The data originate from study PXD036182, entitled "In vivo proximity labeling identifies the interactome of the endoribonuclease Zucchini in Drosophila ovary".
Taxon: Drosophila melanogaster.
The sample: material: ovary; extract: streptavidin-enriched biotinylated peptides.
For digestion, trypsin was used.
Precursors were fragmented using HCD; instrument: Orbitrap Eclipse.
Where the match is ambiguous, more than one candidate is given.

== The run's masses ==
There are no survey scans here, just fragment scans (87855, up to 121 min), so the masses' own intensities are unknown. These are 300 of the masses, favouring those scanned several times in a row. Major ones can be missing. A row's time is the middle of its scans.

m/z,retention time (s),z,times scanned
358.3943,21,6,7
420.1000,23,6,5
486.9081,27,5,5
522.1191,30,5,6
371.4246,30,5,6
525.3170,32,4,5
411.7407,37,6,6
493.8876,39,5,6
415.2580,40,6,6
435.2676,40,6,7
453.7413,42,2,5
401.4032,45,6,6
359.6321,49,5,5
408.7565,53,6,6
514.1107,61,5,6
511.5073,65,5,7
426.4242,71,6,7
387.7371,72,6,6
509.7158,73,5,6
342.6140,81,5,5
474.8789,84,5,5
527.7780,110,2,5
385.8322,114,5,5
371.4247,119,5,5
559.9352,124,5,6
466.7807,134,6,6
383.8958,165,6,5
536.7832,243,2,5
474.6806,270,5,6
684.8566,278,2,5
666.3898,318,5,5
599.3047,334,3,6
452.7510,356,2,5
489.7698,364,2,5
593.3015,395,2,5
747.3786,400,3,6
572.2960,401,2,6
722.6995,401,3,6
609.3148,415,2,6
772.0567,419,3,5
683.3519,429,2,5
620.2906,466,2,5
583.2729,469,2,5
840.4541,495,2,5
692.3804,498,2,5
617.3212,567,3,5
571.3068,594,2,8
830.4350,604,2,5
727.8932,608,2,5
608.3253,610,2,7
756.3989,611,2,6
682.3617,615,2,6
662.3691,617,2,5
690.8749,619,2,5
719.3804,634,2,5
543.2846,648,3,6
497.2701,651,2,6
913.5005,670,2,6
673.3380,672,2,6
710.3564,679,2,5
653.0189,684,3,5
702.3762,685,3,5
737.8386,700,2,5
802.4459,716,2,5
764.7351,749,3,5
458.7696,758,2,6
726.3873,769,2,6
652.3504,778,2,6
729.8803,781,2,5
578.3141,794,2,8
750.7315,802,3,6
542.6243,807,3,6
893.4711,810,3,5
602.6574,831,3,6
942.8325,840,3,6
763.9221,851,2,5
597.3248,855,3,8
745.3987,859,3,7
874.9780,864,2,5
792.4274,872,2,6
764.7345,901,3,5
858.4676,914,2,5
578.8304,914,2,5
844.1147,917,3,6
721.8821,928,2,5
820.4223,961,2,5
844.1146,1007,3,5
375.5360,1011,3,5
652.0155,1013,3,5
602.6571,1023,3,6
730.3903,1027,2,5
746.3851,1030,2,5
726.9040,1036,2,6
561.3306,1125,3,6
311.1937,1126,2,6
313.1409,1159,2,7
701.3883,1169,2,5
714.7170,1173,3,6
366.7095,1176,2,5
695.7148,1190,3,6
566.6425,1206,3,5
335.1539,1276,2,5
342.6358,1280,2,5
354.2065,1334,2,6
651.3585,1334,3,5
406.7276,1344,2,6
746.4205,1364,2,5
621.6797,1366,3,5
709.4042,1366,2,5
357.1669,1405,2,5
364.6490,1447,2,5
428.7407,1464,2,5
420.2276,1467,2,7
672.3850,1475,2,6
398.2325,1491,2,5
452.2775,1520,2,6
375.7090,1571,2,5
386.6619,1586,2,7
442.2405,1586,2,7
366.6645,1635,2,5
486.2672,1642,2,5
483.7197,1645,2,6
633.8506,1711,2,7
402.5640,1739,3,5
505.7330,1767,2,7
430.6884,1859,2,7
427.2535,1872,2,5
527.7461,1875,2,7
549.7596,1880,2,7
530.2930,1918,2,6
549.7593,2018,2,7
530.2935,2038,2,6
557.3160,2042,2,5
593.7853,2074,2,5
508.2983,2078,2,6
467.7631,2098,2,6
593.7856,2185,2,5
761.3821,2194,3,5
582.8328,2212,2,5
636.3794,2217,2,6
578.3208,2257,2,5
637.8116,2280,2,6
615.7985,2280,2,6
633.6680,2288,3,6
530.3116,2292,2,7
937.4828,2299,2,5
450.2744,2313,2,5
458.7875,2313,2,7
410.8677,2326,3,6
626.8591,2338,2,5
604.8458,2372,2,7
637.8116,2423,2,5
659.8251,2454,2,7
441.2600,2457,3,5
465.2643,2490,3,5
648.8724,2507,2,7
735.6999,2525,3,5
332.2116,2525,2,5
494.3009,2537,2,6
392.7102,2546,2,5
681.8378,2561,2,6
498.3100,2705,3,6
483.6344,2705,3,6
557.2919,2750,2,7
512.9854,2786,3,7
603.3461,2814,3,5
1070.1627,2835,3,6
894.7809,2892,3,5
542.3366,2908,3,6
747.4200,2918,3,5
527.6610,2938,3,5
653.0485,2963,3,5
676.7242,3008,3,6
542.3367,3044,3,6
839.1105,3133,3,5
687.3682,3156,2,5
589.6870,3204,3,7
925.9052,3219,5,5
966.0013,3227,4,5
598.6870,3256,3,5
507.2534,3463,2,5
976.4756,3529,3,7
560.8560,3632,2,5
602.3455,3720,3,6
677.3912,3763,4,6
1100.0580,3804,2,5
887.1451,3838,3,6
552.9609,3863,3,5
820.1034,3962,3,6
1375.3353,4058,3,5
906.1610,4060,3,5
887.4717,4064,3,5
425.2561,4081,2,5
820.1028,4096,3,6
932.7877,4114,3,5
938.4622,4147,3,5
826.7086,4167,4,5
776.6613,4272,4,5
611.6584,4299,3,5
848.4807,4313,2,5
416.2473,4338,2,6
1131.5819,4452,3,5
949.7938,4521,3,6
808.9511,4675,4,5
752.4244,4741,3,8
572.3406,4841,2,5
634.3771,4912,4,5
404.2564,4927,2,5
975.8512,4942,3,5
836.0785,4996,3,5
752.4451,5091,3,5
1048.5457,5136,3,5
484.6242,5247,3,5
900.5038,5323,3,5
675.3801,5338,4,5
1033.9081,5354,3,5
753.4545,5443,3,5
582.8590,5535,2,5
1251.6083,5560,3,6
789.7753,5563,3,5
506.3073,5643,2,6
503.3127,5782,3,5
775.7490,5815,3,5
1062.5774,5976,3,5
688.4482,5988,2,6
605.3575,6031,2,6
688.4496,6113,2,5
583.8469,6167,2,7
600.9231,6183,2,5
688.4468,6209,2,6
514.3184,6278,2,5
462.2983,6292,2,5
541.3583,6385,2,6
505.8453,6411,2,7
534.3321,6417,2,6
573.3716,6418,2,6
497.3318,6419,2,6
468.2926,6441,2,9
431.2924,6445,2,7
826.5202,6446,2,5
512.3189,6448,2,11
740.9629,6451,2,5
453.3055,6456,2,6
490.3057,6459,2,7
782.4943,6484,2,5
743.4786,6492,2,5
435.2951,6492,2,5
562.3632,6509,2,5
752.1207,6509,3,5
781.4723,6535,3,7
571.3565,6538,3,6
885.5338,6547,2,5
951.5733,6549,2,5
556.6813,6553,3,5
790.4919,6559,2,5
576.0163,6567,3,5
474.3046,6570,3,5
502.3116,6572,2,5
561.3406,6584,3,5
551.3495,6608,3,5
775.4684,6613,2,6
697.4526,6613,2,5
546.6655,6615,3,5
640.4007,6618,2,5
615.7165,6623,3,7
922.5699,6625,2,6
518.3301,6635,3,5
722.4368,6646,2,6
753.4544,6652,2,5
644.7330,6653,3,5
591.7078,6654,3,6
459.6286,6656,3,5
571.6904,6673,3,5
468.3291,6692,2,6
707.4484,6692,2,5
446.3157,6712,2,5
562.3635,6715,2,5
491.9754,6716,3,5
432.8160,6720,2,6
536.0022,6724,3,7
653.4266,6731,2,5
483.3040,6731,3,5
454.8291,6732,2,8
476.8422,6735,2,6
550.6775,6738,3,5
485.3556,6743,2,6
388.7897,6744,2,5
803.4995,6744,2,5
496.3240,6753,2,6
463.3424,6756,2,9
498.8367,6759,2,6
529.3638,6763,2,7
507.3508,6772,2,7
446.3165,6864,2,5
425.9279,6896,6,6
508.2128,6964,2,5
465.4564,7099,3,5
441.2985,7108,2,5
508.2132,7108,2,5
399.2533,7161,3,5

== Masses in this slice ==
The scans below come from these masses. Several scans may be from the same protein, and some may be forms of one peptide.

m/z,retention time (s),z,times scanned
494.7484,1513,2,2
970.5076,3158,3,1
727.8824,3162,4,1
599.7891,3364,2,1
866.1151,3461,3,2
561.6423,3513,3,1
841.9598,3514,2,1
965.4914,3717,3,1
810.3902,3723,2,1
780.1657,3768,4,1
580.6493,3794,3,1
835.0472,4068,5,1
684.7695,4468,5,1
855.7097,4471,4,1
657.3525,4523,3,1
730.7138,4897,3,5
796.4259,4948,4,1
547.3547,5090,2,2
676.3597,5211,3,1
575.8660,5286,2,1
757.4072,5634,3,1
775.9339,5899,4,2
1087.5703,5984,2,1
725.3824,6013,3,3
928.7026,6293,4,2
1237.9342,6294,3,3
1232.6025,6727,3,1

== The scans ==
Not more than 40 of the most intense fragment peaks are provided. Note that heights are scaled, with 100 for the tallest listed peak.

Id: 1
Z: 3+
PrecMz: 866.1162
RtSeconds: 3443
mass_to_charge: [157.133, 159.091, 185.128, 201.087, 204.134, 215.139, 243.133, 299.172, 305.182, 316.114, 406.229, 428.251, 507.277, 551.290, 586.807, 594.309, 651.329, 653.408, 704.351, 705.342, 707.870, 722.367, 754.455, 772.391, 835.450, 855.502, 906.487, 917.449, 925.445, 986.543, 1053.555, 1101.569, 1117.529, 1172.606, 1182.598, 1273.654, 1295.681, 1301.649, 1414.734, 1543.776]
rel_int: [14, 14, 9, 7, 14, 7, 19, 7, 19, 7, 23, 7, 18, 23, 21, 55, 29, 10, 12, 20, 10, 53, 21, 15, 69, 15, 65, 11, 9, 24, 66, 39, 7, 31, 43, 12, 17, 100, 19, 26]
Peptide candidates:
  ALNVRVTTMDAELEFAIQSTTTGK | almost certain, 99%
Peak identities:
m/z 204.134: y2
m/z 305.182: y3
m/z 406.229: y4
m/z 507.277: y5
m/z 594.309: y6
m/z 722.367: y7
m/z 835.450: y8
m/z 906.487: y9
m/z 1053.555: y10
m/z 1182.598: y11
m/z 1295.681: y12
m/z 185.128: b2
m/z 299.172: b3
m/z 653.408: b6
m/z 754.455: b7
m/z 855.502: b8
m/z 428.251: b8 2+
m/z 986.543: b9
m/z 1101.569: b10
m/z 551.290: b10 2+
m/z 1172.606: b11
m/z 586.807: b11 2+
m/z 1301.649: b12
m/z 651.329: b12 2+
m/z 1414.734: b13
m/z 707.870: b13 2+
m/z 1543.776: b14
m/z 772.391: b14 2+
m/z 704.351: y7-H2O
m/z 705.342: y7-NH3
m/z 157.133: a2
m/z 1273.654: a12
m/z 201.087: int. AE
m/z 215.139: int. EL-CO
m/z 243.133: int. EL
m/z 316.114: int. DAE

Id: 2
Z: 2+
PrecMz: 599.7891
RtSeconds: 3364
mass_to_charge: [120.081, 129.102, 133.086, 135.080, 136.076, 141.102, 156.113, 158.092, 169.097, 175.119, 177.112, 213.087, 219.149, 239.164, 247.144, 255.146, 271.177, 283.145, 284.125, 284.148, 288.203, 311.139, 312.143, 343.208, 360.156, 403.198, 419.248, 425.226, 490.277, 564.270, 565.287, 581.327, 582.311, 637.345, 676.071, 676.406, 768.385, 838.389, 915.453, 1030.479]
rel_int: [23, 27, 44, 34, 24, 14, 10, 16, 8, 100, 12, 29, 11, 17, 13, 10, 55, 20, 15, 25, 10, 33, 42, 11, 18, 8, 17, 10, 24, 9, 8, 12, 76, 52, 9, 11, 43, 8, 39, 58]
Peptide candidates:
  APDFMFFAPR | almost certain, 99%
Peak identities:
m/z 175.119: y1
m/z 343.208: y3
m/z 490.277: y4
m/z 637.345: y5
m/z 768.385: y6
m/z 915.453: y7
m/z 1030.479: y8
m/z 564.270: y9 2+
m/z 169.097: b2
m/z 284.125: b3
m/z 158.092: y1-NH3
m/z 255.146: y2-NH3
m/z 141.102: a2
m/z 213.087: int. PD
m/z 360.156: int. PDF
m/z 120.081: imm(F)

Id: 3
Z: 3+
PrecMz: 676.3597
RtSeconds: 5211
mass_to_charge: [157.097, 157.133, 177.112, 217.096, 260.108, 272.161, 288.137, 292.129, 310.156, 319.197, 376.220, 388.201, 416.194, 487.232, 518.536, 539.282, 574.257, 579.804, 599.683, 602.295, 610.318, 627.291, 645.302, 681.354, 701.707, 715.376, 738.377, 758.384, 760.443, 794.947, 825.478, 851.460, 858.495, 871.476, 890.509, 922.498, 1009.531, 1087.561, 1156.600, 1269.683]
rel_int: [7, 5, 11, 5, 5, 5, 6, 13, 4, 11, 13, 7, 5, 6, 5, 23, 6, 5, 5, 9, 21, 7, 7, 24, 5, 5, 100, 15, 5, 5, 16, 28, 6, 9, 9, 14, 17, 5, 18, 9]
Peptide candidates:
  GVMGAASAIIFSALGAAYGTAK | almost certain, 99%
Peak identities:
m/z 319.197: y3
m/z 376.220: y4
m/z 539.282: y5
m/z 610.318: y6
m/z 681.354: y7
m/z 738.377: y8
m/z 851.460: y9
m/z 922.498: y10
m/z 1009.531: y11
m/z 1156.600: y12
m/z 1269.683: y13
m/z 157.097: b2
m/z 288.137: b3
m/z 416.194: b5
m/z 487.232: b6
m/z 645.302: b8
m/z 758.384: b9
m/z 871.476: b10
m/z 627.291: b8-H2O
m/z 1087.561: b12-H2O
m/z 388.201: a5
m/z 260.108: int. MGA
m/z 272.161: int. SAI
m/z 292.129: int. AYG

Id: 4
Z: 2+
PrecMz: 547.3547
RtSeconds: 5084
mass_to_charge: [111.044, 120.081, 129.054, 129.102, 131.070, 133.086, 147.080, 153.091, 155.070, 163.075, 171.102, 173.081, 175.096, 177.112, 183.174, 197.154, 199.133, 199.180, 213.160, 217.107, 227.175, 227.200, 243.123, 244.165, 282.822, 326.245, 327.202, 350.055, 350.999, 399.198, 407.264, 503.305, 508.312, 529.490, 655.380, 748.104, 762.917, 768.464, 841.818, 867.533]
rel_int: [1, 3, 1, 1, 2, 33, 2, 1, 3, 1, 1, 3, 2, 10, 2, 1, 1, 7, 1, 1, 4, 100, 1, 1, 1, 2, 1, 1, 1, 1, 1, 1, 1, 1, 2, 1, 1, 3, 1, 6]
Peptide candidates:
  LLVLFTFLK | highly likely, 90%
Peak identities:
m/z 407.264: y3
m/z 508.312: y4
m/z 655.380: y5
m/z 768.464: y6
m/z 867.533: y7
m/z 227.175: b2
m/z 326.245: b3
m/z 129.102: y1-H2O
m/z 199.180: a2
m/z 120.081: imm(F)

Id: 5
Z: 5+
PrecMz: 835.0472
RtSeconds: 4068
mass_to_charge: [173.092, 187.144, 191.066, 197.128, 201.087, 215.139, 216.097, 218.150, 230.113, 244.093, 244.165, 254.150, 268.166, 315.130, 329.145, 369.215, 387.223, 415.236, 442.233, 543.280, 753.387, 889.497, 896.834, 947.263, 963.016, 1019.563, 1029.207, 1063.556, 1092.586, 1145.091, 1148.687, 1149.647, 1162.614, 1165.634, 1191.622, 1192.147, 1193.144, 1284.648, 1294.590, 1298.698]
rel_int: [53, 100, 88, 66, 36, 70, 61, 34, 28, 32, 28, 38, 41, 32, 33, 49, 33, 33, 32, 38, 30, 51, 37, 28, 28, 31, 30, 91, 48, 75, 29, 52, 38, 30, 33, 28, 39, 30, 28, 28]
Peptide candidates:
  LTATITSGQINTHAQHIAQFC(+57.02)SQSLAKLFITESLQIAK picked at isotope +1 | about even, 60%
  other | about even, 40%
Peak identities:
m/z 218.150: y2
m/z 889.497: y8
m/z 1149.647: y10
m/z 1092.586: y19 2+
m/z 1192.147: y21 2+
m/z 215.139: b2
m/z 387.223: b4
m/z 197.128: b2-H2O
m/z 268.166: b3-H2O
m/z 369.215: b4-H2O
m/z 187.144: a2

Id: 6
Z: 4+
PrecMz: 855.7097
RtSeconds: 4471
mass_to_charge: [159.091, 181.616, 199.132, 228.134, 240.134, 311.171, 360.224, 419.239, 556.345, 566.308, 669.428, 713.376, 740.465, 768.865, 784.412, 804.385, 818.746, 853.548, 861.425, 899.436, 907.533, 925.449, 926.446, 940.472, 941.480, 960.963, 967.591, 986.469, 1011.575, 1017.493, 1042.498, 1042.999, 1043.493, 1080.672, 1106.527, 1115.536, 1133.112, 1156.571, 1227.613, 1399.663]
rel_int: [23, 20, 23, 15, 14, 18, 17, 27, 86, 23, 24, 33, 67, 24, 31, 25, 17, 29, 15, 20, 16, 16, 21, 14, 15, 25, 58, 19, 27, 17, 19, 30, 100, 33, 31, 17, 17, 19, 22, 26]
Peptide candidates:
  GASDDKGPVLC(+57.02)WIHAIEAYQKLNIALPVNVK | almost certain, 99%
Peak identities:
m/z 360.224: y3
m/z 556.345: y5
m/z 669.428: y6
m/z 740.465: y7
m/z 853.548: y8
m/z 967.591: y9
m/z 1080.672: y10
m/z 940.472: b10
m/z 1399.663: b13
m/z 768.865: b14 2+
m/z 804.385: b15 2+
m/z 925.449: b17 2+
m/z 960.963: b18 2+
m/z 1042.498: b19 2+
m/z 1106.527: b20 2+
m/z 228.134: int. LN
m/z 311.171: int. PVN
m/z 159.091: imm(W)
m/z 941.480: b10 iso1
m/z 1042.999: b19 2+ iso1

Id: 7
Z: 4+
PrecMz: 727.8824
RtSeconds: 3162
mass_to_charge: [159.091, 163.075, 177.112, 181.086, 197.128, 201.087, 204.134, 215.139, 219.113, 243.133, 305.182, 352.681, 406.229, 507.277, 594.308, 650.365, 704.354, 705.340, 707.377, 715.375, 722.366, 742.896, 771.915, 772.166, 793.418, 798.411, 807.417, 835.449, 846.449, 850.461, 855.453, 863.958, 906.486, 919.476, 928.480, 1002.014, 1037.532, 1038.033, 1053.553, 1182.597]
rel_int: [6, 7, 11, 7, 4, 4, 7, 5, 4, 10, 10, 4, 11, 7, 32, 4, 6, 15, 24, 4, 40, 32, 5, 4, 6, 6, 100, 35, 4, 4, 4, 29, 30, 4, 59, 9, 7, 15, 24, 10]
Against scan 1, this peptide measures about 312.17 Da heavier. Recurring here: scan 1's y4, y5, y6, y7, y8, y9, y10 and y11. Shifted by that mass, divided by the ion's charge: scan 1's b10 2+ to 707.377 (b13 2+ here), b11 2+ to 742.896 (b14 2+ here), b12 2+ to 807.417 (b15 2+ here), b13 2+ to 863.958 (b16 2+ here), b14 2+ to 928.480 (b17 2+ here).
Peptide candidates:
  SPKALNVRVTTMDAELEFAIQSTTTGK | almost certain, 99%
Peak identities:
m/z 204.134: y2
m/z 305.182: y3
m/z 406.229: y4
m/z 507.277: y5
m/z 594.308: y6
m/z 722.366: y7
m/z 835.449: y8
m/z 906.486: y9
m/z 1053.553: y10
m/z 1182.597: y11
m/z 707.377: b13 2+
m/z 742.896: b14 2+
m/z 807.417: b15 2+
m/z 863.958: b16 2+
m/z 928.480: b17 2+
m/z 1002.014: b18 2+
m/z 1037.532: b19 2+
m/z 704.354: y7-H2O
m/z 705.340: y7-NH3
m/z 352.681: y7-H2O 2+
m/z 798.411: b15-H2O 2+
m/z 855.453: b16-NH3 2+
m/z 919.476: b17-H2O 2+
m/z 201.087: int. AE
m/z 215.139: int. EL-CO
m/z 219.113: int. FA
m/z 243.133: int. EL
m/z 1038.033: b19 2+ iso1

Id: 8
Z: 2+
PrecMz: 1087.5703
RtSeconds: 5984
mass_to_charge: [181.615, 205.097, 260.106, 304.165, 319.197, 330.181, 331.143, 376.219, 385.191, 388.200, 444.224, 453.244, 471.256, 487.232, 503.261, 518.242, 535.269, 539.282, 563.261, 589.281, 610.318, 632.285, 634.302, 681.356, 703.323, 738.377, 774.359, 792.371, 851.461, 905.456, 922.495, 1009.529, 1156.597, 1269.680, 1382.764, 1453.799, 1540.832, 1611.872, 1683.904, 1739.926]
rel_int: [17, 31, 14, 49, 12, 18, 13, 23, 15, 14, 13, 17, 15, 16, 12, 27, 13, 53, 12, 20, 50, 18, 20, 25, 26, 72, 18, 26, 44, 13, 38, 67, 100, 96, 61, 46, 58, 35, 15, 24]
Relative to scan 3, this peptide measures about 147.07 Da heavier. Recurring here: scan 3's y6, y7, y8, y9, y10, y11, y12 and y13. Shifted by that mass: that scan's b2 to 304.165 (b3 here), b5 to 563.261 (b6 here), b6 to 634.302 (b7 here), b8 to 792.371 (b9 here), b9 to 905.456 (b10 here).
Peptide candidates:
  FGVMGAASAIIFSALGAAYGTAK | almost certain, 99%
Peak identities:
m/z 319.197: y3
m/z 376.219: y4
m/z 539.282: y5
m/z 610.318: y6
m/z 681.356: y7
m/z 738.377: y8
m/z 851.461: y9
m/z 922.495: y10
m/z 1009.529: y11
m/z 1156.597: y12
m/z 1269.680: y13
m/z 1382.764: y14
m/z 1453.799: y15
m/z 1540.832: y16
m/z 1611.872: y17
m/z 1739.926: y19
m/z 205.097: b2
m/z 304.165: b3
m/z 563.261: b6
m/z 634.302: b7
m/z 792.371: b9
m/z 905.456: b10
m/z 703.323: b8-H2O
m/z 774.359: b9-H2O
m/z 535.269: a6
m/z 260.106: int. MGA
m/z 331.143: int. MGAA

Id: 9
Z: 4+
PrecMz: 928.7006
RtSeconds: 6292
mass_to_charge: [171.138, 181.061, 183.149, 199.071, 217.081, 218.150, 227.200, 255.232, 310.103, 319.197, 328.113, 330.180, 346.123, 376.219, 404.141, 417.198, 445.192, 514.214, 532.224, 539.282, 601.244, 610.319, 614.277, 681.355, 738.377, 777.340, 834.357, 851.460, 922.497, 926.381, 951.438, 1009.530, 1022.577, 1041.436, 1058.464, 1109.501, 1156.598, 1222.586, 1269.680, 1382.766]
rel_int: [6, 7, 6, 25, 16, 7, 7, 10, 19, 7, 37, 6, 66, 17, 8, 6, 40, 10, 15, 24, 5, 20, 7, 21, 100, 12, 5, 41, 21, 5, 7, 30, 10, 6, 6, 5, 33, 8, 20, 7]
Against scan 8, this peptide measures about 1537.65 Da heavier. Shared peaks include that scan's y7, y8, y9, y10, y11, y12, y13 and y14.
Peptide candidates:
  (+42.01)-SSEVSSDNPIYGPFFGVM(+15.99)GAASAIIFSALGAAYGTAK | almost certain, 99%
Peak identities:
m/z 218.150: y2
m/z 319.197: y3
m/z 376.219: y4
m/z 539.282: y5
m/z 610.319: y6
m/z 681.355: y7
m/z 738.377: y8
m/z 851.460: y9
m/z 922.497: y10
m/z 1009.530: y11
m/z 1156.598: y12
m/z 1269.680: y13
m/z 1382.766: y14
m/z 217.081: b2
m/z 346.123: b3
m/z 445.192: b4
m/z 532.224: b5
m/z 1058.464: b10
m/z 199.071: b2-H2O
m/z 328.113: b3-H2O
m/z 514.214: b5-H2O
m/z 601.244: b6-H2O
m/z 1041.436: b10-NH3
m/z 417.198: a4
m/z 404.141: int. SSDN

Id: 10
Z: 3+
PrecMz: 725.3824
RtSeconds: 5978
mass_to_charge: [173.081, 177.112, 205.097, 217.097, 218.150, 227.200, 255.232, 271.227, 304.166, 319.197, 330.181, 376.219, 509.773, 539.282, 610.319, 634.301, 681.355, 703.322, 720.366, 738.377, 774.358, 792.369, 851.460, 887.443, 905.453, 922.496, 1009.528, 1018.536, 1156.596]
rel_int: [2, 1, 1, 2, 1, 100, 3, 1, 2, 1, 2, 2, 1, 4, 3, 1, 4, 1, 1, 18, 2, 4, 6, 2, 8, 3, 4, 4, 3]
The same neutral mass as scan 8, at another charge and at about the same time. Shared peaks include scan 8's y5, y6, y7, y8, y9, y10, y11 and y12.
Peptide candidates:
  FGVMGAASAIIFSALGAAYGTAK | almost certain, 99%
Peak identities:
m/z 218.150: y2
m/z 319.197: y3
m/z 376.219: y4
m/z 539.282: y5
m/z 610.319: y6
m/z 681.355: y7
m/z 738.377: y8
m/z 851.460: y9
m/z 922.496: y10
m/z 1009.528: y11
m/z 1156.596: y12
m/z 205.097: b2
m/z 304.166: b3
m/z 634.301: b7
m/z 792.369: b9
m/z 905.453: b10
m/z 1018.536: b11
m/z 720.366: y8-H2O
m/z 703.322: b8-H2O
m/z 774.358: b9-H2O
m/z 887.443: b10-H2O

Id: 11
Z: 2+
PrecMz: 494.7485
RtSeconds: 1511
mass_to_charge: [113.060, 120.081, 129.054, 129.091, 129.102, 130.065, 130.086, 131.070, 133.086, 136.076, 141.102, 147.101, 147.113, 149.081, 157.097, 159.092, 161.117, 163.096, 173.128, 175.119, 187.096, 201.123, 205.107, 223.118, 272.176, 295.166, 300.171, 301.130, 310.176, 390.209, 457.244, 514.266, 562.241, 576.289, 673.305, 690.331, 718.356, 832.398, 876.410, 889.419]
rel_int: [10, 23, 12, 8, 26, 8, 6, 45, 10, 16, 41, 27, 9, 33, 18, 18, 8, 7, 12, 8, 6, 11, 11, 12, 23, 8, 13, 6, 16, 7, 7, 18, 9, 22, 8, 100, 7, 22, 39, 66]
Peptide candidates:
  VGGGGFGFYK | almost certain, 99%
Peak identities:
m/z 147.113: y1
m/z 310.176: y2
m/z 457.244: y3
m/z 514.266: y4
m/z 718.356: y6
m/z 832.398: y8
m/z 889.419: y9
m/z 157.097: b2
m/z 130.086: y1-NH3
m/z 129.102: a2
m/z 120.081: imm(F)
m/z 136.076: imm(Y)
Probable co-eluting peptide: IWNWQSR (2+, m/z 495.25): y1 175.119, b2 300.171, y3 390.209, y4 576.289, y5 690.331, y6 876.410

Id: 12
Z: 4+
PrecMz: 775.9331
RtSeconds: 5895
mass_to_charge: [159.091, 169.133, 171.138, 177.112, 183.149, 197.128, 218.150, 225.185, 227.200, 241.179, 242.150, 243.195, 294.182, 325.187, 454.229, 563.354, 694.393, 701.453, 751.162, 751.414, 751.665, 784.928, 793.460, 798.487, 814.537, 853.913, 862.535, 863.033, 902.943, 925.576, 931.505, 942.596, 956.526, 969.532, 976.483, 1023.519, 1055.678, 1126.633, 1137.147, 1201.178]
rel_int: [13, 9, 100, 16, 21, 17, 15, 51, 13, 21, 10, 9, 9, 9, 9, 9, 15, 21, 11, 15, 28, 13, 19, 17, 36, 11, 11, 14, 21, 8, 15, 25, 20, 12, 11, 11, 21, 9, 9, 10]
Peptide candidates:
  VPLNEFEFSWQKIADIQLQLEKLIAK | highly likely, 90%
Peak identities:
m/z 218.150: y2
m/z 701.453: y6
m/z 814.537: y7
m/z 942.596: y8
m/z 1055.678: y9
m/z 798.487: y14 2+
m/z 862.535: y15 2+
m/z 1201.178: y20 2+
m/z 751.162: y25 4+
m/z 197.128: b2
m/z 976.483: b8
m/z 902.943: b15 2+
m/z 1023.519: b17 2+
m/z 925.576: y8-NH3
m/z 169.133: a2
m/z 325.187: int. PLN
m/z 454.229: int. PLNE
m/z 159.091: imm(W)
m/z 751.414: y25 4+ iso1
m/z 751.665: y25 4+ iso2
m/z 863.033: y15 2+ iso1

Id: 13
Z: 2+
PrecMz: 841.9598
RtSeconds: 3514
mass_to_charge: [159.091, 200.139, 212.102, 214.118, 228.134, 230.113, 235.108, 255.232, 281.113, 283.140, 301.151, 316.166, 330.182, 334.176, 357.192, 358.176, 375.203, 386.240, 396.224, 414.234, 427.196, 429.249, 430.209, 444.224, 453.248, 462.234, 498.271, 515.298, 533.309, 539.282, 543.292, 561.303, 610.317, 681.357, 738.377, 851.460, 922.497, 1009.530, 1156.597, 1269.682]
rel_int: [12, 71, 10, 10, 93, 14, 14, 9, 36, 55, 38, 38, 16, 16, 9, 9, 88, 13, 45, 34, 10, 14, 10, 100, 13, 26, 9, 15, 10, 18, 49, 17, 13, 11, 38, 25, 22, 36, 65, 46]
Against scan 3, the neutral mass is about 344.15 Da lighter. Shared peaks include scan 3's y6, y7, y8, y9, y10, y11, y12 and y13. Shifted by that mass: that scan's b8 to 301.151 (b4 here), b9 to 414.234 (b5 here).
Peptide candidates:
  AASAIIFSALGAAYGTAK | almost certain, 99%
Peak identities:
m/z 539.282: y5
m/z 610.317: y6
m/z 681.357: y7
m/z 738.377: y8
m/z 851.460: y9
m/z 922.497: y10
m/z 1009.530: y11
m/z 1156.597: y12
m/z 1269.682: y13
m/z 230.113: b3
m/z 301.151: b4
m/z 414.234: b5
m/z 200.139: y2-H2O
m/z 212.102: b3-H2O
m/z 283.140: b4-H2O
m/z 396.224: b5-H2O
m/z 386.240: a5
m/z 235.108: int. FS

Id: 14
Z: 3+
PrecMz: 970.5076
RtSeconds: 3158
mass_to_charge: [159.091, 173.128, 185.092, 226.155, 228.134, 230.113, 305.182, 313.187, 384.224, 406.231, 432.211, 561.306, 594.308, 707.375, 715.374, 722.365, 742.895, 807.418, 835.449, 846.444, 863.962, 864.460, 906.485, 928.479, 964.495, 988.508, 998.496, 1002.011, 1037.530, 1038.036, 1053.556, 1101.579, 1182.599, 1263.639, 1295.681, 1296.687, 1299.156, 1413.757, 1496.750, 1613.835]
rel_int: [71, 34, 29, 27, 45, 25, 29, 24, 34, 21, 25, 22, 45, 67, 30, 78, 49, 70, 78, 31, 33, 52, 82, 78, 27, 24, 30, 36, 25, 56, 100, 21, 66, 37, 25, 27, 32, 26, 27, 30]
Peptide candidates:
  SPKALNVRVTTMDAELEFAIQSTTTGK picked at isotope +1 | almost certain, 99%
Peak identities:
m/z 305.182: y3
m/z 406.231: y4
m/z 594.308: y6
m/z 722.365: y7
m/z 835.449: y8
m/z 906.485: y9
m/z 1053.556: y10
m/z 1182.599: y11
m/z 1295.681: y12
m/z 185.092: b2
m/z 313.187: b3
m/z 384.224: b4
m/z 1413.757: b13
m/z 707.375: b13 2+
m/z 742.895: b14 2+
m/z 1613.835: b15
m/z 807.418: b15 2+
m/z 863.962: b16 2+
m/z 928.479: b17 2+
m/z 1002.011: b18 2+
m/z 1037.530: b19 2+
m/z 964.495: precursor-NH3 3+
m/z 226.155: int. PK
m/z 228.134: int. LN
m/z 864.460: b16 2+ iso1
m/z 1038.036: b19 2+ iso1
m/z 1296.687: y12 iso1

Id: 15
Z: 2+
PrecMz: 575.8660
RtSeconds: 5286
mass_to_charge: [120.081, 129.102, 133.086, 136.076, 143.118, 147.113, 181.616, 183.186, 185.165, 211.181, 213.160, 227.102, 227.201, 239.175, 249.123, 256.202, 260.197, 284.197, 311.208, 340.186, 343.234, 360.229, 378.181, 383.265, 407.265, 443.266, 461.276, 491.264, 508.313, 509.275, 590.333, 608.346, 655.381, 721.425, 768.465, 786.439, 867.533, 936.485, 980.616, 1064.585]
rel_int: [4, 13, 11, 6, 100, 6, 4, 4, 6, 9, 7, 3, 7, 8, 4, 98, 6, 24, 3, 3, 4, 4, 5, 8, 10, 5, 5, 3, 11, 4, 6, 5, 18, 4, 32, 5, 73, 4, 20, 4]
Compared with scan 4, this peptide measures about 57.02 Da heavier. Shared peaks include that scan's y3, y4, y5, y6 and y7. Shifted by that mass: that scan's b2 to 284.197, b3 to 383.265.
Peptide candidates:
  (+57.02)-LLVLFTFLK | highly likely, 85%
  other | less likely, 15%
Peak identities:
m/z 147.113: y1
m/z 260.197: y2
m/z 407.265: y3
m/z 508.313: y4
m/z 655.381: y5
m/z 768.465: y6
m/z 867.533: y7
m/z 980.616: y8
m/z 284.197: b2
m/z 383.265: b3
m/z 129.102: y1-H2O
m/z 143.118: a1
m/z 256.202: a2
m/z 185.165: int. LV-CO
m/z 213.160: int. LV
m/z 249.123: int. FT
m/z 360.229: int. VLF
m/z 461.276: int. VLFT
m/z 509.275: int. LFTF
m/z 120.081: imm(F)

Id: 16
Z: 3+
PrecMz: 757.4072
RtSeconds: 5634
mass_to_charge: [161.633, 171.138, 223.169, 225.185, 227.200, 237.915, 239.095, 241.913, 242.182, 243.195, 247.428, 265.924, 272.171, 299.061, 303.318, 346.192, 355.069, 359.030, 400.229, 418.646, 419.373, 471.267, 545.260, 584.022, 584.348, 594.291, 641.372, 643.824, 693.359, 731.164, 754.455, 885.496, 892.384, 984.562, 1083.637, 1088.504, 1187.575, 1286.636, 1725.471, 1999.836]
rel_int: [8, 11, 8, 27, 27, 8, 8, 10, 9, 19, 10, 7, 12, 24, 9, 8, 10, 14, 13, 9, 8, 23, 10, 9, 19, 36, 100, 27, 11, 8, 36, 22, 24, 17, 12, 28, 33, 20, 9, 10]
Peptide candidates:
  MPDGSYQLPVVVVMLGLAQPR | almost certain, 99%
Peak identities:
m/z 272.171: y2
m/z 400.229: y3
m/z 471.267: y4
m/z 584.348: y5
m/z 641.372: y6
m/z 754.455: y7
m/z 885.496: y8
m/z 984.562: y9
m/z 1083.637: y10
m/z 892.384: b8
m/z 1088.504: b10
m/z 1187.575: b11
m/z 1286.636: b12

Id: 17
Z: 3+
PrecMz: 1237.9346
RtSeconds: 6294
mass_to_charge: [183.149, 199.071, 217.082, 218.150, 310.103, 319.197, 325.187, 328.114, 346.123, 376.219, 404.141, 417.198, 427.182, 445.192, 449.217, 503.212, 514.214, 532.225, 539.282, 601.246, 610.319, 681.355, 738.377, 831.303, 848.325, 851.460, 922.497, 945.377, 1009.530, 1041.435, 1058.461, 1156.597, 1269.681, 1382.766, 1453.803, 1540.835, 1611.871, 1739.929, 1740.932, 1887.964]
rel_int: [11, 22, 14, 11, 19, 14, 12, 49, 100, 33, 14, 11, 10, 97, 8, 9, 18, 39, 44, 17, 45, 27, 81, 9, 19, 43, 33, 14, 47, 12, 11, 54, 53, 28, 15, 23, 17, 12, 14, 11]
The same neutral mass as scan 9, in a different charge state and at about the same time. The peaks in common include scan 9's y7, y8, y9, y10, y11, y12, y13 and y14.
Peptide candidates:
  (+42.01)-SSEVSSDNPIYGPFFGVM(+15.99)GAASAIIFSALGAAYGTAK | almost certain, 99%
Peak identities:
m/z 218.150: y2
m/z 319.197: y3
m/z 376.219: y4
m/z 539.282: y5
m/z 610.319: y6
m/z 681.355: y7
m/z 738.377: y8
m/z 851.460: y9
m/z 922.497: y10
m/z 1009.530: y11
m/z 1156.597: y12
m/z 1269.681: y13
m/z 1382.766: y14
m/z 1453.803: y15
m/z 1540.835: y16
m/z 1611.871: y17
m/z 1739.929: y19
m/z 217.082: b2
m/z 346.123: b3
m/z 445.192: b4
m/z 532.225: b5
m/z 848.325: b8
m/z 945.377: b9
m/z 1058.461: b10
m/z 199.071: b2-H2O
m/z 328.114: b3-H2O
m/z 427.182: b4-H2O
m/z 514.214: b5-H2O
m/z 601.246: b6-H2O
m/z 831.303: b8-NH3
m/z 1041.435: b10-NH3
m/z 417.198: a4
m/z 325.187: int. NPI
m/z 404.141: int. SSDN
m/z 449.217: int. GPFF
m/z 1740.932: y19 iso1

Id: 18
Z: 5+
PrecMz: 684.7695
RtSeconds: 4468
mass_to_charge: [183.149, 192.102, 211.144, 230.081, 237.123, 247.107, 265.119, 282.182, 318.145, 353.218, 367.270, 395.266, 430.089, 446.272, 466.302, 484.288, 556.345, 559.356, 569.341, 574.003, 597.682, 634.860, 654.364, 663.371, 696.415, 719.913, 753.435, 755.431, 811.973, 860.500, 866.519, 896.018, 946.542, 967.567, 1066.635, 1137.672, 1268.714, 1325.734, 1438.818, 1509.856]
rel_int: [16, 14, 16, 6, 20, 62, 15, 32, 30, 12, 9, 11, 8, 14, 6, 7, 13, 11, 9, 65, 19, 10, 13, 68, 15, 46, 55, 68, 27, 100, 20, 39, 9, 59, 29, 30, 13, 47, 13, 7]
Peptide candidates:
  GASDDKGPVLC(+57.02)WIHAIEAYQKLNIALPVNVK | about even, 60%
  other | about even, 40%
Peak identities:
m/z 556.345: y5
Probable co-eluting peptide: YTAPLAIGMAVTLGHLGTIR (3+, m/z 685.72): b2 265.119, y4 446.272, y5 559.356, y6 696.415, y7 753.435, y8 866.519, y9 967.567, y10 1066.635, y11 1137.672, y12 1268.714, y13 1325.734, y14 1438.818, y15 1509.856

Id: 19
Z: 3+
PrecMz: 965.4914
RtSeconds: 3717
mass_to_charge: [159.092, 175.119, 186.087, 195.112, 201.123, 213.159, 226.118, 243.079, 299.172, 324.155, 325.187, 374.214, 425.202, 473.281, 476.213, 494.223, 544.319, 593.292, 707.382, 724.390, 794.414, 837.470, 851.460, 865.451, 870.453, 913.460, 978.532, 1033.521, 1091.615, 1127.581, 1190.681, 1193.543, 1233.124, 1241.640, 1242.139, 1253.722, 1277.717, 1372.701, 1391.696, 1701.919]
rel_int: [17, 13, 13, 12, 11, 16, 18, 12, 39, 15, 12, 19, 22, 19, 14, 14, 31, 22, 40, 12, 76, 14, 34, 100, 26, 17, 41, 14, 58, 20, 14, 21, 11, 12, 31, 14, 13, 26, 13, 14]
Peptide candidates:
  NAILTDEIYC(+57.02)PPETSVLLASYAVQAR | almost certain, 99%
Peak identities:
m/z 175.119: y1
m/z 374.214: y3
m/z 473.281: y4
m/z 544.319: y5
m/z 707.382: y6
m/z 794.414: y7
m/z 865.451: y8
m/z 978.532: y9
m/z 1091.615: y10
m/z 1190.681: y11
m/z 1277.717: y12
m/z 1701.919: y16
m/z 851.460: y16 2+
m/z 186.087: b2
m/z 299.172: b3
m/z 870.453: b8
m/z 1033.521: b9
m/z 1193.543: b10
m/z 195.112: int. PP
m/z 213.159: int. VL
m/z 324.155: int. PPE
m/z 425.202: int. PPET

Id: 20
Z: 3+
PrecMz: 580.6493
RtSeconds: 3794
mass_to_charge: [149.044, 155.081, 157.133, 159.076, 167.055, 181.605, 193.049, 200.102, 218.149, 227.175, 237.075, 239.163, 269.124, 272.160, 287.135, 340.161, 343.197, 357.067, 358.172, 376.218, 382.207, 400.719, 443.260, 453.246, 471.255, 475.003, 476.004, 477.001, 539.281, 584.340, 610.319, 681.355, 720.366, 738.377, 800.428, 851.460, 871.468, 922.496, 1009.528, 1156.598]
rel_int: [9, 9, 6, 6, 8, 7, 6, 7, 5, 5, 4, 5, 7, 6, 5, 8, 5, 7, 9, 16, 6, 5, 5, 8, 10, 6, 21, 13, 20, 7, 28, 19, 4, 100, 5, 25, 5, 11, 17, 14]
Against scan 13, the neutral mass is about 57.02 Da heavier. Shared peaks include scan 13's y5, y6, y7, y8, y9, y10, y11 and y12. Shifted by that mass: that scan's b3 to 287.135 (b4 here), b4 to 358.172 (b5 here), b5 to 471.255 (b6 here).
Peptide candidates:
  GAASAIIFSALGAAYGTAK | almost certain, 99%
Peak identities:
m/z 218.149: y2
m/z 376.218: y4
m/z 539.281: y5
m/z 610.319: y6
m/z 681.355: y7
m/z 738.377: y8
m/z 851.460: y9
m/z 922.496: y10
m/z 1009.528: y11
m/z 1156.598: y12
m/z 200.102: b3
m/z 287.135: b4
m/z 358.172: b5
m/z 471.255: b6
m/z 584.340: b7
m/z 720.366: y8-H2O
m/z 269.124: b4-H2O
m/z 340.161: b5-H2O
m/z 453.246: b6-H2O
m/z 800.428: b9-H2O
m/z 871.468: b10-H2O
m/z 443.260: a6
m/z 159.076: int. AS
m/z 227.175: int. II
m/z 272.160: int. SAI
m/z 343.197: int. ASAI

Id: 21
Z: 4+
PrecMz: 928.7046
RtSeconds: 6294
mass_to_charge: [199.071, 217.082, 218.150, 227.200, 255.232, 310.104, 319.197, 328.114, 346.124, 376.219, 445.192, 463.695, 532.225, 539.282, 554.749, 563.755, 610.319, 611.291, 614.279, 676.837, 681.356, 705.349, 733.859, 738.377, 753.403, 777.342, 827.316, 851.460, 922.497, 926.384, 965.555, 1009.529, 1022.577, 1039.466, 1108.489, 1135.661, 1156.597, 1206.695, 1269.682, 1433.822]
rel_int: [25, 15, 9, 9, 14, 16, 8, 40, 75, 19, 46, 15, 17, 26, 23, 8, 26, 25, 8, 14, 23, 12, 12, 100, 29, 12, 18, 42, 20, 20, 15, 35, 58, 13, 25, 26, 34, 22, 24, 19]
Same neutral mass as scan 17, at another charge and at about the same time. Recurring here: that scan's y6, y7, y8, y9, y10, y11, y12 and y13.
Peptide candidates:
  (+42.01)-SSEVSSDNPIYGPFFGVM(+15.99)GAASAIIFSALGAAYGTAK | highly likely, 90%
Peak identities:
m/z 218.150: y2
m/z 319.197: y3
m/z 376.219: y4
m/z 539.282: y5
m/z 610.319: y6
m/z 681.356: y7
m/z 738.377: y8
m/z 851.460: y9
m/z 922.497: y10
m/z 1009.529: y11
m/z 1156.597: y12
m/z 1269.682: y13
m/z 217.082: b2
m/z 346.124: b3
m/z 445.192: b4
m/z 532.225: b5
m/z 199.071: b2-H2O
m/z 328.114: b3-H2O

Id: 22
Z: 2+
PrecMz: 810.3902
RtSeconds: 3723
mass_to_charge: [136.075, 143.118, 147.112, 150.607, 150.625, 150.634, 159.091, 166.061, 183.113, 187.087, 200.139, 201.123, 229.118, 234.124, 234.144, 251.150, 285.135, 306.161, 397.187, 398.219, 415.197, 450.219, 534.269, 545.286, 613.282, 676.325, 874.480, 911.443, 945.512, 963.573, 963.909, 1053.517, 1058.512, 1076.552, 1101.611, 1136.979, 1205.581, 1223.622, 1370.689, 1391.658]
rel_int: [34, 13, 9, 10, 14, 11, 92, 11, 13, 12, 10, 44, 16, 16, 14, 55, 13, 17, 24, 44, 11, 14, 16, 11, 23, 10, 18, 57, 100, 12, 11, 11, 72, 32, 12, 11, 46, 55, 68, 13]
Peptide candidates:
  EVWFFGLQYTDSK | almost certain, 99%
Peak identities:
m/z 147.112: y1
m/z 234.144: y2
m/z 450.219: y4
m/z 613.282: y5
m/z 911.443: y8
m/z 1058.512: y9
m/z 1205.581: y10
m/z 1391.658: y11
m/z 229.118: b2
m/z 415.197: b3
m/z 397.187: b3-H2O
m/z 201.123: a2
m/z 136.075: imm(Y)
m/z 159.091: imm(W)

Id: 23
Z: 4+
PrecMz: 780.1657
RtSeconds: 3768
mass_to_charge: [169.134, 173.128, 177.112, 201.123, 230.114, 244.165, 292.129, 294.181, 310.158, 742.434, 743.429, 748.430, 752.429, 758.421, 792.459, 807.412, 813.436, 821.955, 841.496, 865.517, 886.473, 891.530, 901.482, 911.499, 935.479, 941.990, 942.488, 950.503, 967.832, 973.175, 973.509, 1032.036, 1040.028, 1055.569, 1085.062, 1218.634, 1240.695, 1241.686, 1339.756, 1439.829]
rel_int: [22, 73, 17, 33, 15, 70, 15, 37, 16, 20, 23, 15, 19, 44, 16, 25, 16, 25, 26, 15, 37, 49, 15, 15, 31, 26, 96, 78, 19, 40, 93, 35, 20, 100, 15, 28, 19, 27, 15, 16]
Peptide candidates:
  SLIERVDELYQEAVRYNKYQQVVFK | almost certain, 99%
Peak identities:
m/z 294.181: y2
m/z 748.430: y6
m/z 911.499: y7
m/z 821.955: y13 2+
m/z 886.473: y14 2+
m/z 950.503: y15 2+
m/z 1032.036: y16 2+
m/z 807.412: y19 3+
m/z 935.479: y22 3+
m/z 973.175: y23 3+
m/z 201.123: b2
m/z 813.436: b7
m/z 942.488: b8
m/z 1055.569: b9
m/z 1218.634: b10
m/z 901.482: b15 2+
m/z 1040.028: b17 2+
m/z 941.990: y15-NH3 2+
m/z 173.128: a2
m/z 292.129: int. YQ
m/z 973.509: y23 3+ iso1

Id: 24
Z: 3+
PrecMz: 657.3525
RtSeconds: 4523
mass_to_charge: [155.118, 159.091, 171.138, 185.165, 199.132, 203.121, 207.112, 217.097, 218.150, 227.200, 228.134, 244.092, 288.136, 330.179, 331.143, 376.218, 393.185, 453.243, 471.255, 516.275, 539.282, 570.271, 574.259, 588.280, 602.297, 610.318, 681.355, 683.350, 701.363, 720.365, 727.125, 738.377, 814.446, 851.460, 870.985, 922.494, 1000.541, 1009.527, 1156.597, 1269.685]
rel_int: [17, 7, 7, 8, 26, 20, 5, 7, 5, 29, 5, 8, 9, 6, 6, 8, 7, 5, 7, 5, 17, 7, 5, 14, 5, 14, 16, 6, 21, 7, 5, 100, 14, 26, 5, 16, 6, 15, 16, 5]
Compared with scan 3, the neutral mass is about 57.02 Da lighter. The peaks in common include that scan's y6, y7, y8, y9, y10, y11, y12 and y13. Shifted by that mass: scan 3's b8 to 588.280 (b7 here), b9 to 701.363 (b8 here), b10 to 814.446 (b9 here).
Peptide candidates:
  VMGAASAIIFSALGAAYGTAK | almost certain, 99%
Peak identities:
m/z 218.150: y2
m/z 376.218: y4
m/z 539.282: y5
m/z 610.318: y6
m/z 681.355: y7
m/z 738.377: y8
m/z 851.460: y9
m/z 922.494: y10
m/z 1009.527: y11
m/z 1156.597: y12
m/z 1269.685: y13
m/z 288.136: b3
m/z 588.280: b7
m/z 701.363: b8
m/z 814.446: b9
m/z 720.365: y8-H2O
m/z 453.243: y10-NH3 2+
m/z 570.271: b7-H2O
m/z 683.350: b8-H2O
m/z 203.121: a2
m/z 331.143: int. MGAA

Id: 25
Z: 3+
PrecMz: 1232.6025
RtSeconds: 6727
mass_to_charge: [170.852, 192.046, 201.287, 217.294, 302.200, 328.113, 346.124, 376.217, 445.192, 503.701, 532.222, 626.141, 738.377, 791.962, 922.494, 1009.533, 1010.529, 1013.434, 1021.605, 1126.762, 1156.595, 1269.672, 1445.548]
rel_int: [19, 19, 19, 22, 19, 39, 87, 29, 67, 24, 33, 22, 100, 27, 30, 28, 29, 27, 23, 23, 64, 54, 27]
Compared with scan 9, the neutral mass is about 15.99 Da lighter. Shared peaks include scan 9's b4, b5, y4, y8, y10, y11, y12 and y13.
Peptide candidates:
  (+42.01)-SSEVSSDNPIYGPFFGVMGAASAIIFSALGAAYGTAK | highly likely, 90%
Peak identities:
m/z 376.217: y4
m/z 738.377: y8
m/z 922.494: y10
m/z 1009.533: y11
m/z 1156.595: y12
m/z 1269.672: y13
m/z 346.124: b3
m/z 445.192: b4
m/z 532.222: b5
m/z 328.113: b3-H2O
m/z 1010.529: y11 iso1

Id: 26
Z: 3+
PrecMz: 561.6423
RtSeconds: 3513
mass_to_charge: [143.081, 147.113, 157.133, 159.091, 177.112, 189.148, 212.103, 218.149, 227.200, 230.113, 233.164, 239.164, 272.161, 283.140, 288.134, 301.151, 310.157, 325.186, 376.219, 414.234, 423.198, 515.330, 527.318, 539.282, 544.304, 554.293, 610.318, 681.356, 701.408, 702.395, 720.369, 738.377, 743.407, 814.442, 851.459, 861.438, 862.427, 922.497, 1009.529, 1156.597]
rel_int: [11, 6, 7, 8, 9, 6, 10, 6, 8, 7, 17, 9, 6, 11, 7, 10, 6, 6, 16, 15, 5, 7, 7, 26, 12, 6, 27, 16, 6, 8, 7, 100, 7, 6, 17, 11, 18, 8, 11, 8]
Same neutral mass as scan 13, in a different charge state and at about the same time. Recurring here: that scan's y5, y6, y7, y8, y9, y10, y11 and y12.
Peptide candidates:
  AASAIIFSALGAAYGTAK | almost certain, 99%
Peak identities:
m/z 147.113: y1
m/z 218.149: y2
m/z 376.219: y4
m/z 539.282: y5
m/z 610.318: y6
m/z 681.356: y7
m/z 738.377: y8
m/z 851.459: y9
m/z 922.497: y10
m/z 1009.529: y11
m/z 1156.597: y12
m/z 143.081: b2
m/z 230.113: b3
m/z 301.151: b4
m/z 414.234: b5
m/z 527.318: b6
m/z 720.369: y8-H2O
m/z 212.103: b3-H2O
m/z 283.140: b4-H2O
m/z 743.407: b8-H2O
m/z 814.442: b9-H2O
m/z 272.161: int. SAI

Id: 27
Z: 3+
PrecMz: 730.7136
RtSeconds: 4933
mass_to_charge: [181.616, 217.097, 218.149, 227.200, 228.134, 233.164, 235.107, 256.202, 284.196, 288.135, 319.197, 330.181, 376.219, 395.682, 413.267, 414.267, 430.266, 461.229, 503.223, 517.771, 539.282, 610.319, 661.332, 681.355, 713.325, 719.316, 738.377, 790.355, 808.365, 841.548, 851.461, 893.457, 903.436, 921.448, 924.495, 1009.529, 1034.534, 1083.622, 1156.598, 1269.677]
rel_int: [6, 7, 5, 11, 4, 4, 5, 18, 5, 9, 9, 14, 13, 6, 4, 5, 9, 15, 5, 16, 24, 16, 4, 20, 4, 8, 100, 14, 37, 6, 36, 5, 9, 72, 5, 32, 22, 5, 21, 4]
Compared with scan 8, this peptide measures about 15.99 Da heavier. Shared peaks include that scan's y5, y6, y7, y8, y9, y11, y12 and y13. Shifted by that mass: scan 8's b9 to 808.365, b10 to 921.448.
Peptide candidates:
  FGVM(+15.99)GAASAIIFSALGAAYGTAK | almost certain, 99%
Peak identities:
m/z 218.149: y2
m/z 319.197: y3
m/z 376.219: y4
m/z 539.282: y5
m/z 610.319: y6
m/z 681.355: y7
m/z 738.377: y8
m/z 851.461: y9
m/z 1009.529: y11
m/z 1156.598: y12
m/z 1269.677: y13
m/z 808.365: b9
m/z 921.448: b10
m/z 1034.534: b11
m/z 719.316: b8-H2O
m/z 790.355: b9-H2O
m/z 903.436: b10-H2O
m/z 893.457: a10
m/z 217.097: int. FS-H2O
m/z 235.107: int. FS

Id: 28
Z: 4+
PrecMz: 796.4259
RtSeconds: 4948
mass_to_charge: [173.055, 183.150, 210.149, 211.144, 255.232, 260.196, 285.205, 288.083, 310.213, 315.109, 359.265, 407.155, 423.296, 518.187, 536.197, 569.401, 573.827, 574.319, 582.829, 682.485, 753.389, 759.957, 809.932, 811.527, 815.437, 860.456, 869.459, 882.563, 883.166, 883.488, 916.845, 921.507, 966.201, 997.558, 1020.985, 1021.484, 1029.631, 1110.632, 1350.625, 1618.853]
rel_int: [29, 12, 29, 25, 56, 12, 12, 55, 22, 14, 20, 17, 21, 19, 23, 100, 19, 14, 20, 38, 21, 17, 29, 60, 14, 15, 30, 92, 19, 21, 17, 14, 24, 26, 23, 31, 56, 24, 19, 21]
Peptide candidates:
  DGDFTPEAFRTLKVGYENLFAEIPIVIK | highly likely, 90%
Peak identities:
m/z 260.196: y2
m/z 359.265: y3
m/z 569.401: y5
m/z 285.205: y5 2+
m/z 682.485: y6
m/z 811.527: y7
m/z 882.563: y8
m/z 1029.631: y9
m/z 883.166: y23 3+
m/z 916.845: y24 3+
m/z 173.055: b2
m/z 288.083: b3
m/z 536.197: b5
m/z 1350.625: b12
m/z 1020.985: b18 2+
m/z 518.187: b5-H2O
m/z 183.150: int. IP-CO
m/z 211.144: int. IP
m/z 310.213: int. PIV
m/z 407.155: int. YEN
m/z 423.296: int. IPIV
m/z 1021.484: b18 2+ iso1

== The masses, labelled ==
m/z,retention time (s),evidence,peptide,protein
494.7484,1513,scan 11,VGGGGFGFYK,pit
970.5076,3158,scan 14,SPKALNVRVTTMDAELEFAIQSTTTGK picked at isotope +1,Moe
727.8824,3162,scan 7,SPKALNVRVTTMDAELEFAIQSTTTGK,Moe
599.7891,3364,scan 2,APDFMFFAPR,Moe
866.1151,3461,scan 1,ALNVRVTTMDAELEFAIQSTTTGK,Moe
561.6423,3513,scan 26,AASAIIFSALGAAYGTAK,Vha16-1
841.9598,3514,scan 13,AASAIIFSALGAAYGTAK,Vha16-1
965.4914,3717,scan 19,NAILTDEIYC(+57.02)PPETSVLLASYAVQAR,Moe
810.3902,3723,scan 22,EVWFFGLQYTDSK,Moe
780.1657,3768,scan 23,SLIERVDELYQEAVRYNKYQQVVFK,eIF3h
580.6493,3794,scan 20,GAASAIIFSALGAAYGTAK,Vha16-1
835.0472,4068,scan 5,LTATITSGQINTHAQHIAQFC(+57.02)SQSLAKLFITESLQIAK picked at isotope +1 (uncertain),"eIF3h, if the peptide is right"
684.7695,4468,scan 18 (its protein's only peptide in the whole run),GASDDKGPVLC(+57.02)WIHAIEAYQKLNIALPVNVK (uncertain),"Cndp2, if the peptide is right (rests on one peptide)"
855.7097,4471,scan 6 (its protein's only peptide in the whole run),GASDDKGPVLC(+57.02)WIHAIEAYQKLNIALPVNVK,Cndp2 (rests on one peptide)
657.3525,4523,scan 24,VMGAASAIIFSALGAAYGTAK,Vha16-1
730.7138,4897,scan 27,FGVM(+15.99)GAASAIIFSALGAAYGTAK,Vha16-1
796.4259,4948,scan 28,DGDFTPEAFRTLKVGYENLFAEIPIVIK,eIF3h
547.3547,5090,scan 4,LLVLFTFLK,pit
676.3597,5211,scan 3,GVMGAASAIIFSALGAAYGTAK,Vha16-1
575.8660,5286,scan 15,(+57.02)-LLVLFTFLK,pit
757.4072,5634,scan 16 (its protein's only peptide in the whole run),MPDGSYQLPVVVVMLGLAQPR,Mipep (rests on one peptide)
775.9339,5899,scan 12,VPLNEFEFSWQKIADIQLQLEKLIAK,pit
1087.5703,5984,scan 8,FGVMGAASAIIFSALGAAYGTAK,Vha16-1
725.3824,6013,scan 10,FGVMGAASAIIFSALGAAYGTAK,Vha16-1
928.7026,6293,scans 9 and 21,(+42.01)-SSEVSSDNPIYGPFFGVM(+15.99)GAASAIIFSALGAAYGTAK,Vha16-1
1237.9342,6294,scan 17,(+42.01)-SSEVSSDNPIYGPFFGVM(+15.99)GAASAIIFSALGAAYGTAK,Vha16-1
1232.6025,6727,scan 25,(+42.01)-SSEVSSDNPIYGPFFGVMGAASAIIFSALGAAYGTAK,Vha16-1

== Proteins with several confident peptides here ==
- Scans 1, 2, 7, 14, 19 and 22: 5 peptides of Moesin/ezrin/radixin homolog 1 (Moe, P46150). These scans cover residues 2-28, 42-54, 109-134 and 265-274 of its 578 residues.
- Scans 3, 8, 9, 10, 13, 17, 20, 21, 24, 25, 26 and 27: 6 peptides of V-type proton ATPase 16 kDa proteolipid subunit c (Vha16-1, P23380). These scans cover residues 2-38 of its 159 residues.
- Scans 4, 11, 12 and 15: 3 peptides of Probable ATP-dependent RNA helicase pitchoune (pit, Q9VD51). These scans cover residues 421-429, 554-579 and 645-654 of its 680 residues.
- Scans 23 and 28: 2 peptides of Eukaryotic translation initiation factor 3 subunit H (eIF3h, Q9U9Q4). These scans cover residues 160-187 and 226-250 of its 338 residues. Scan 5 may belong here too.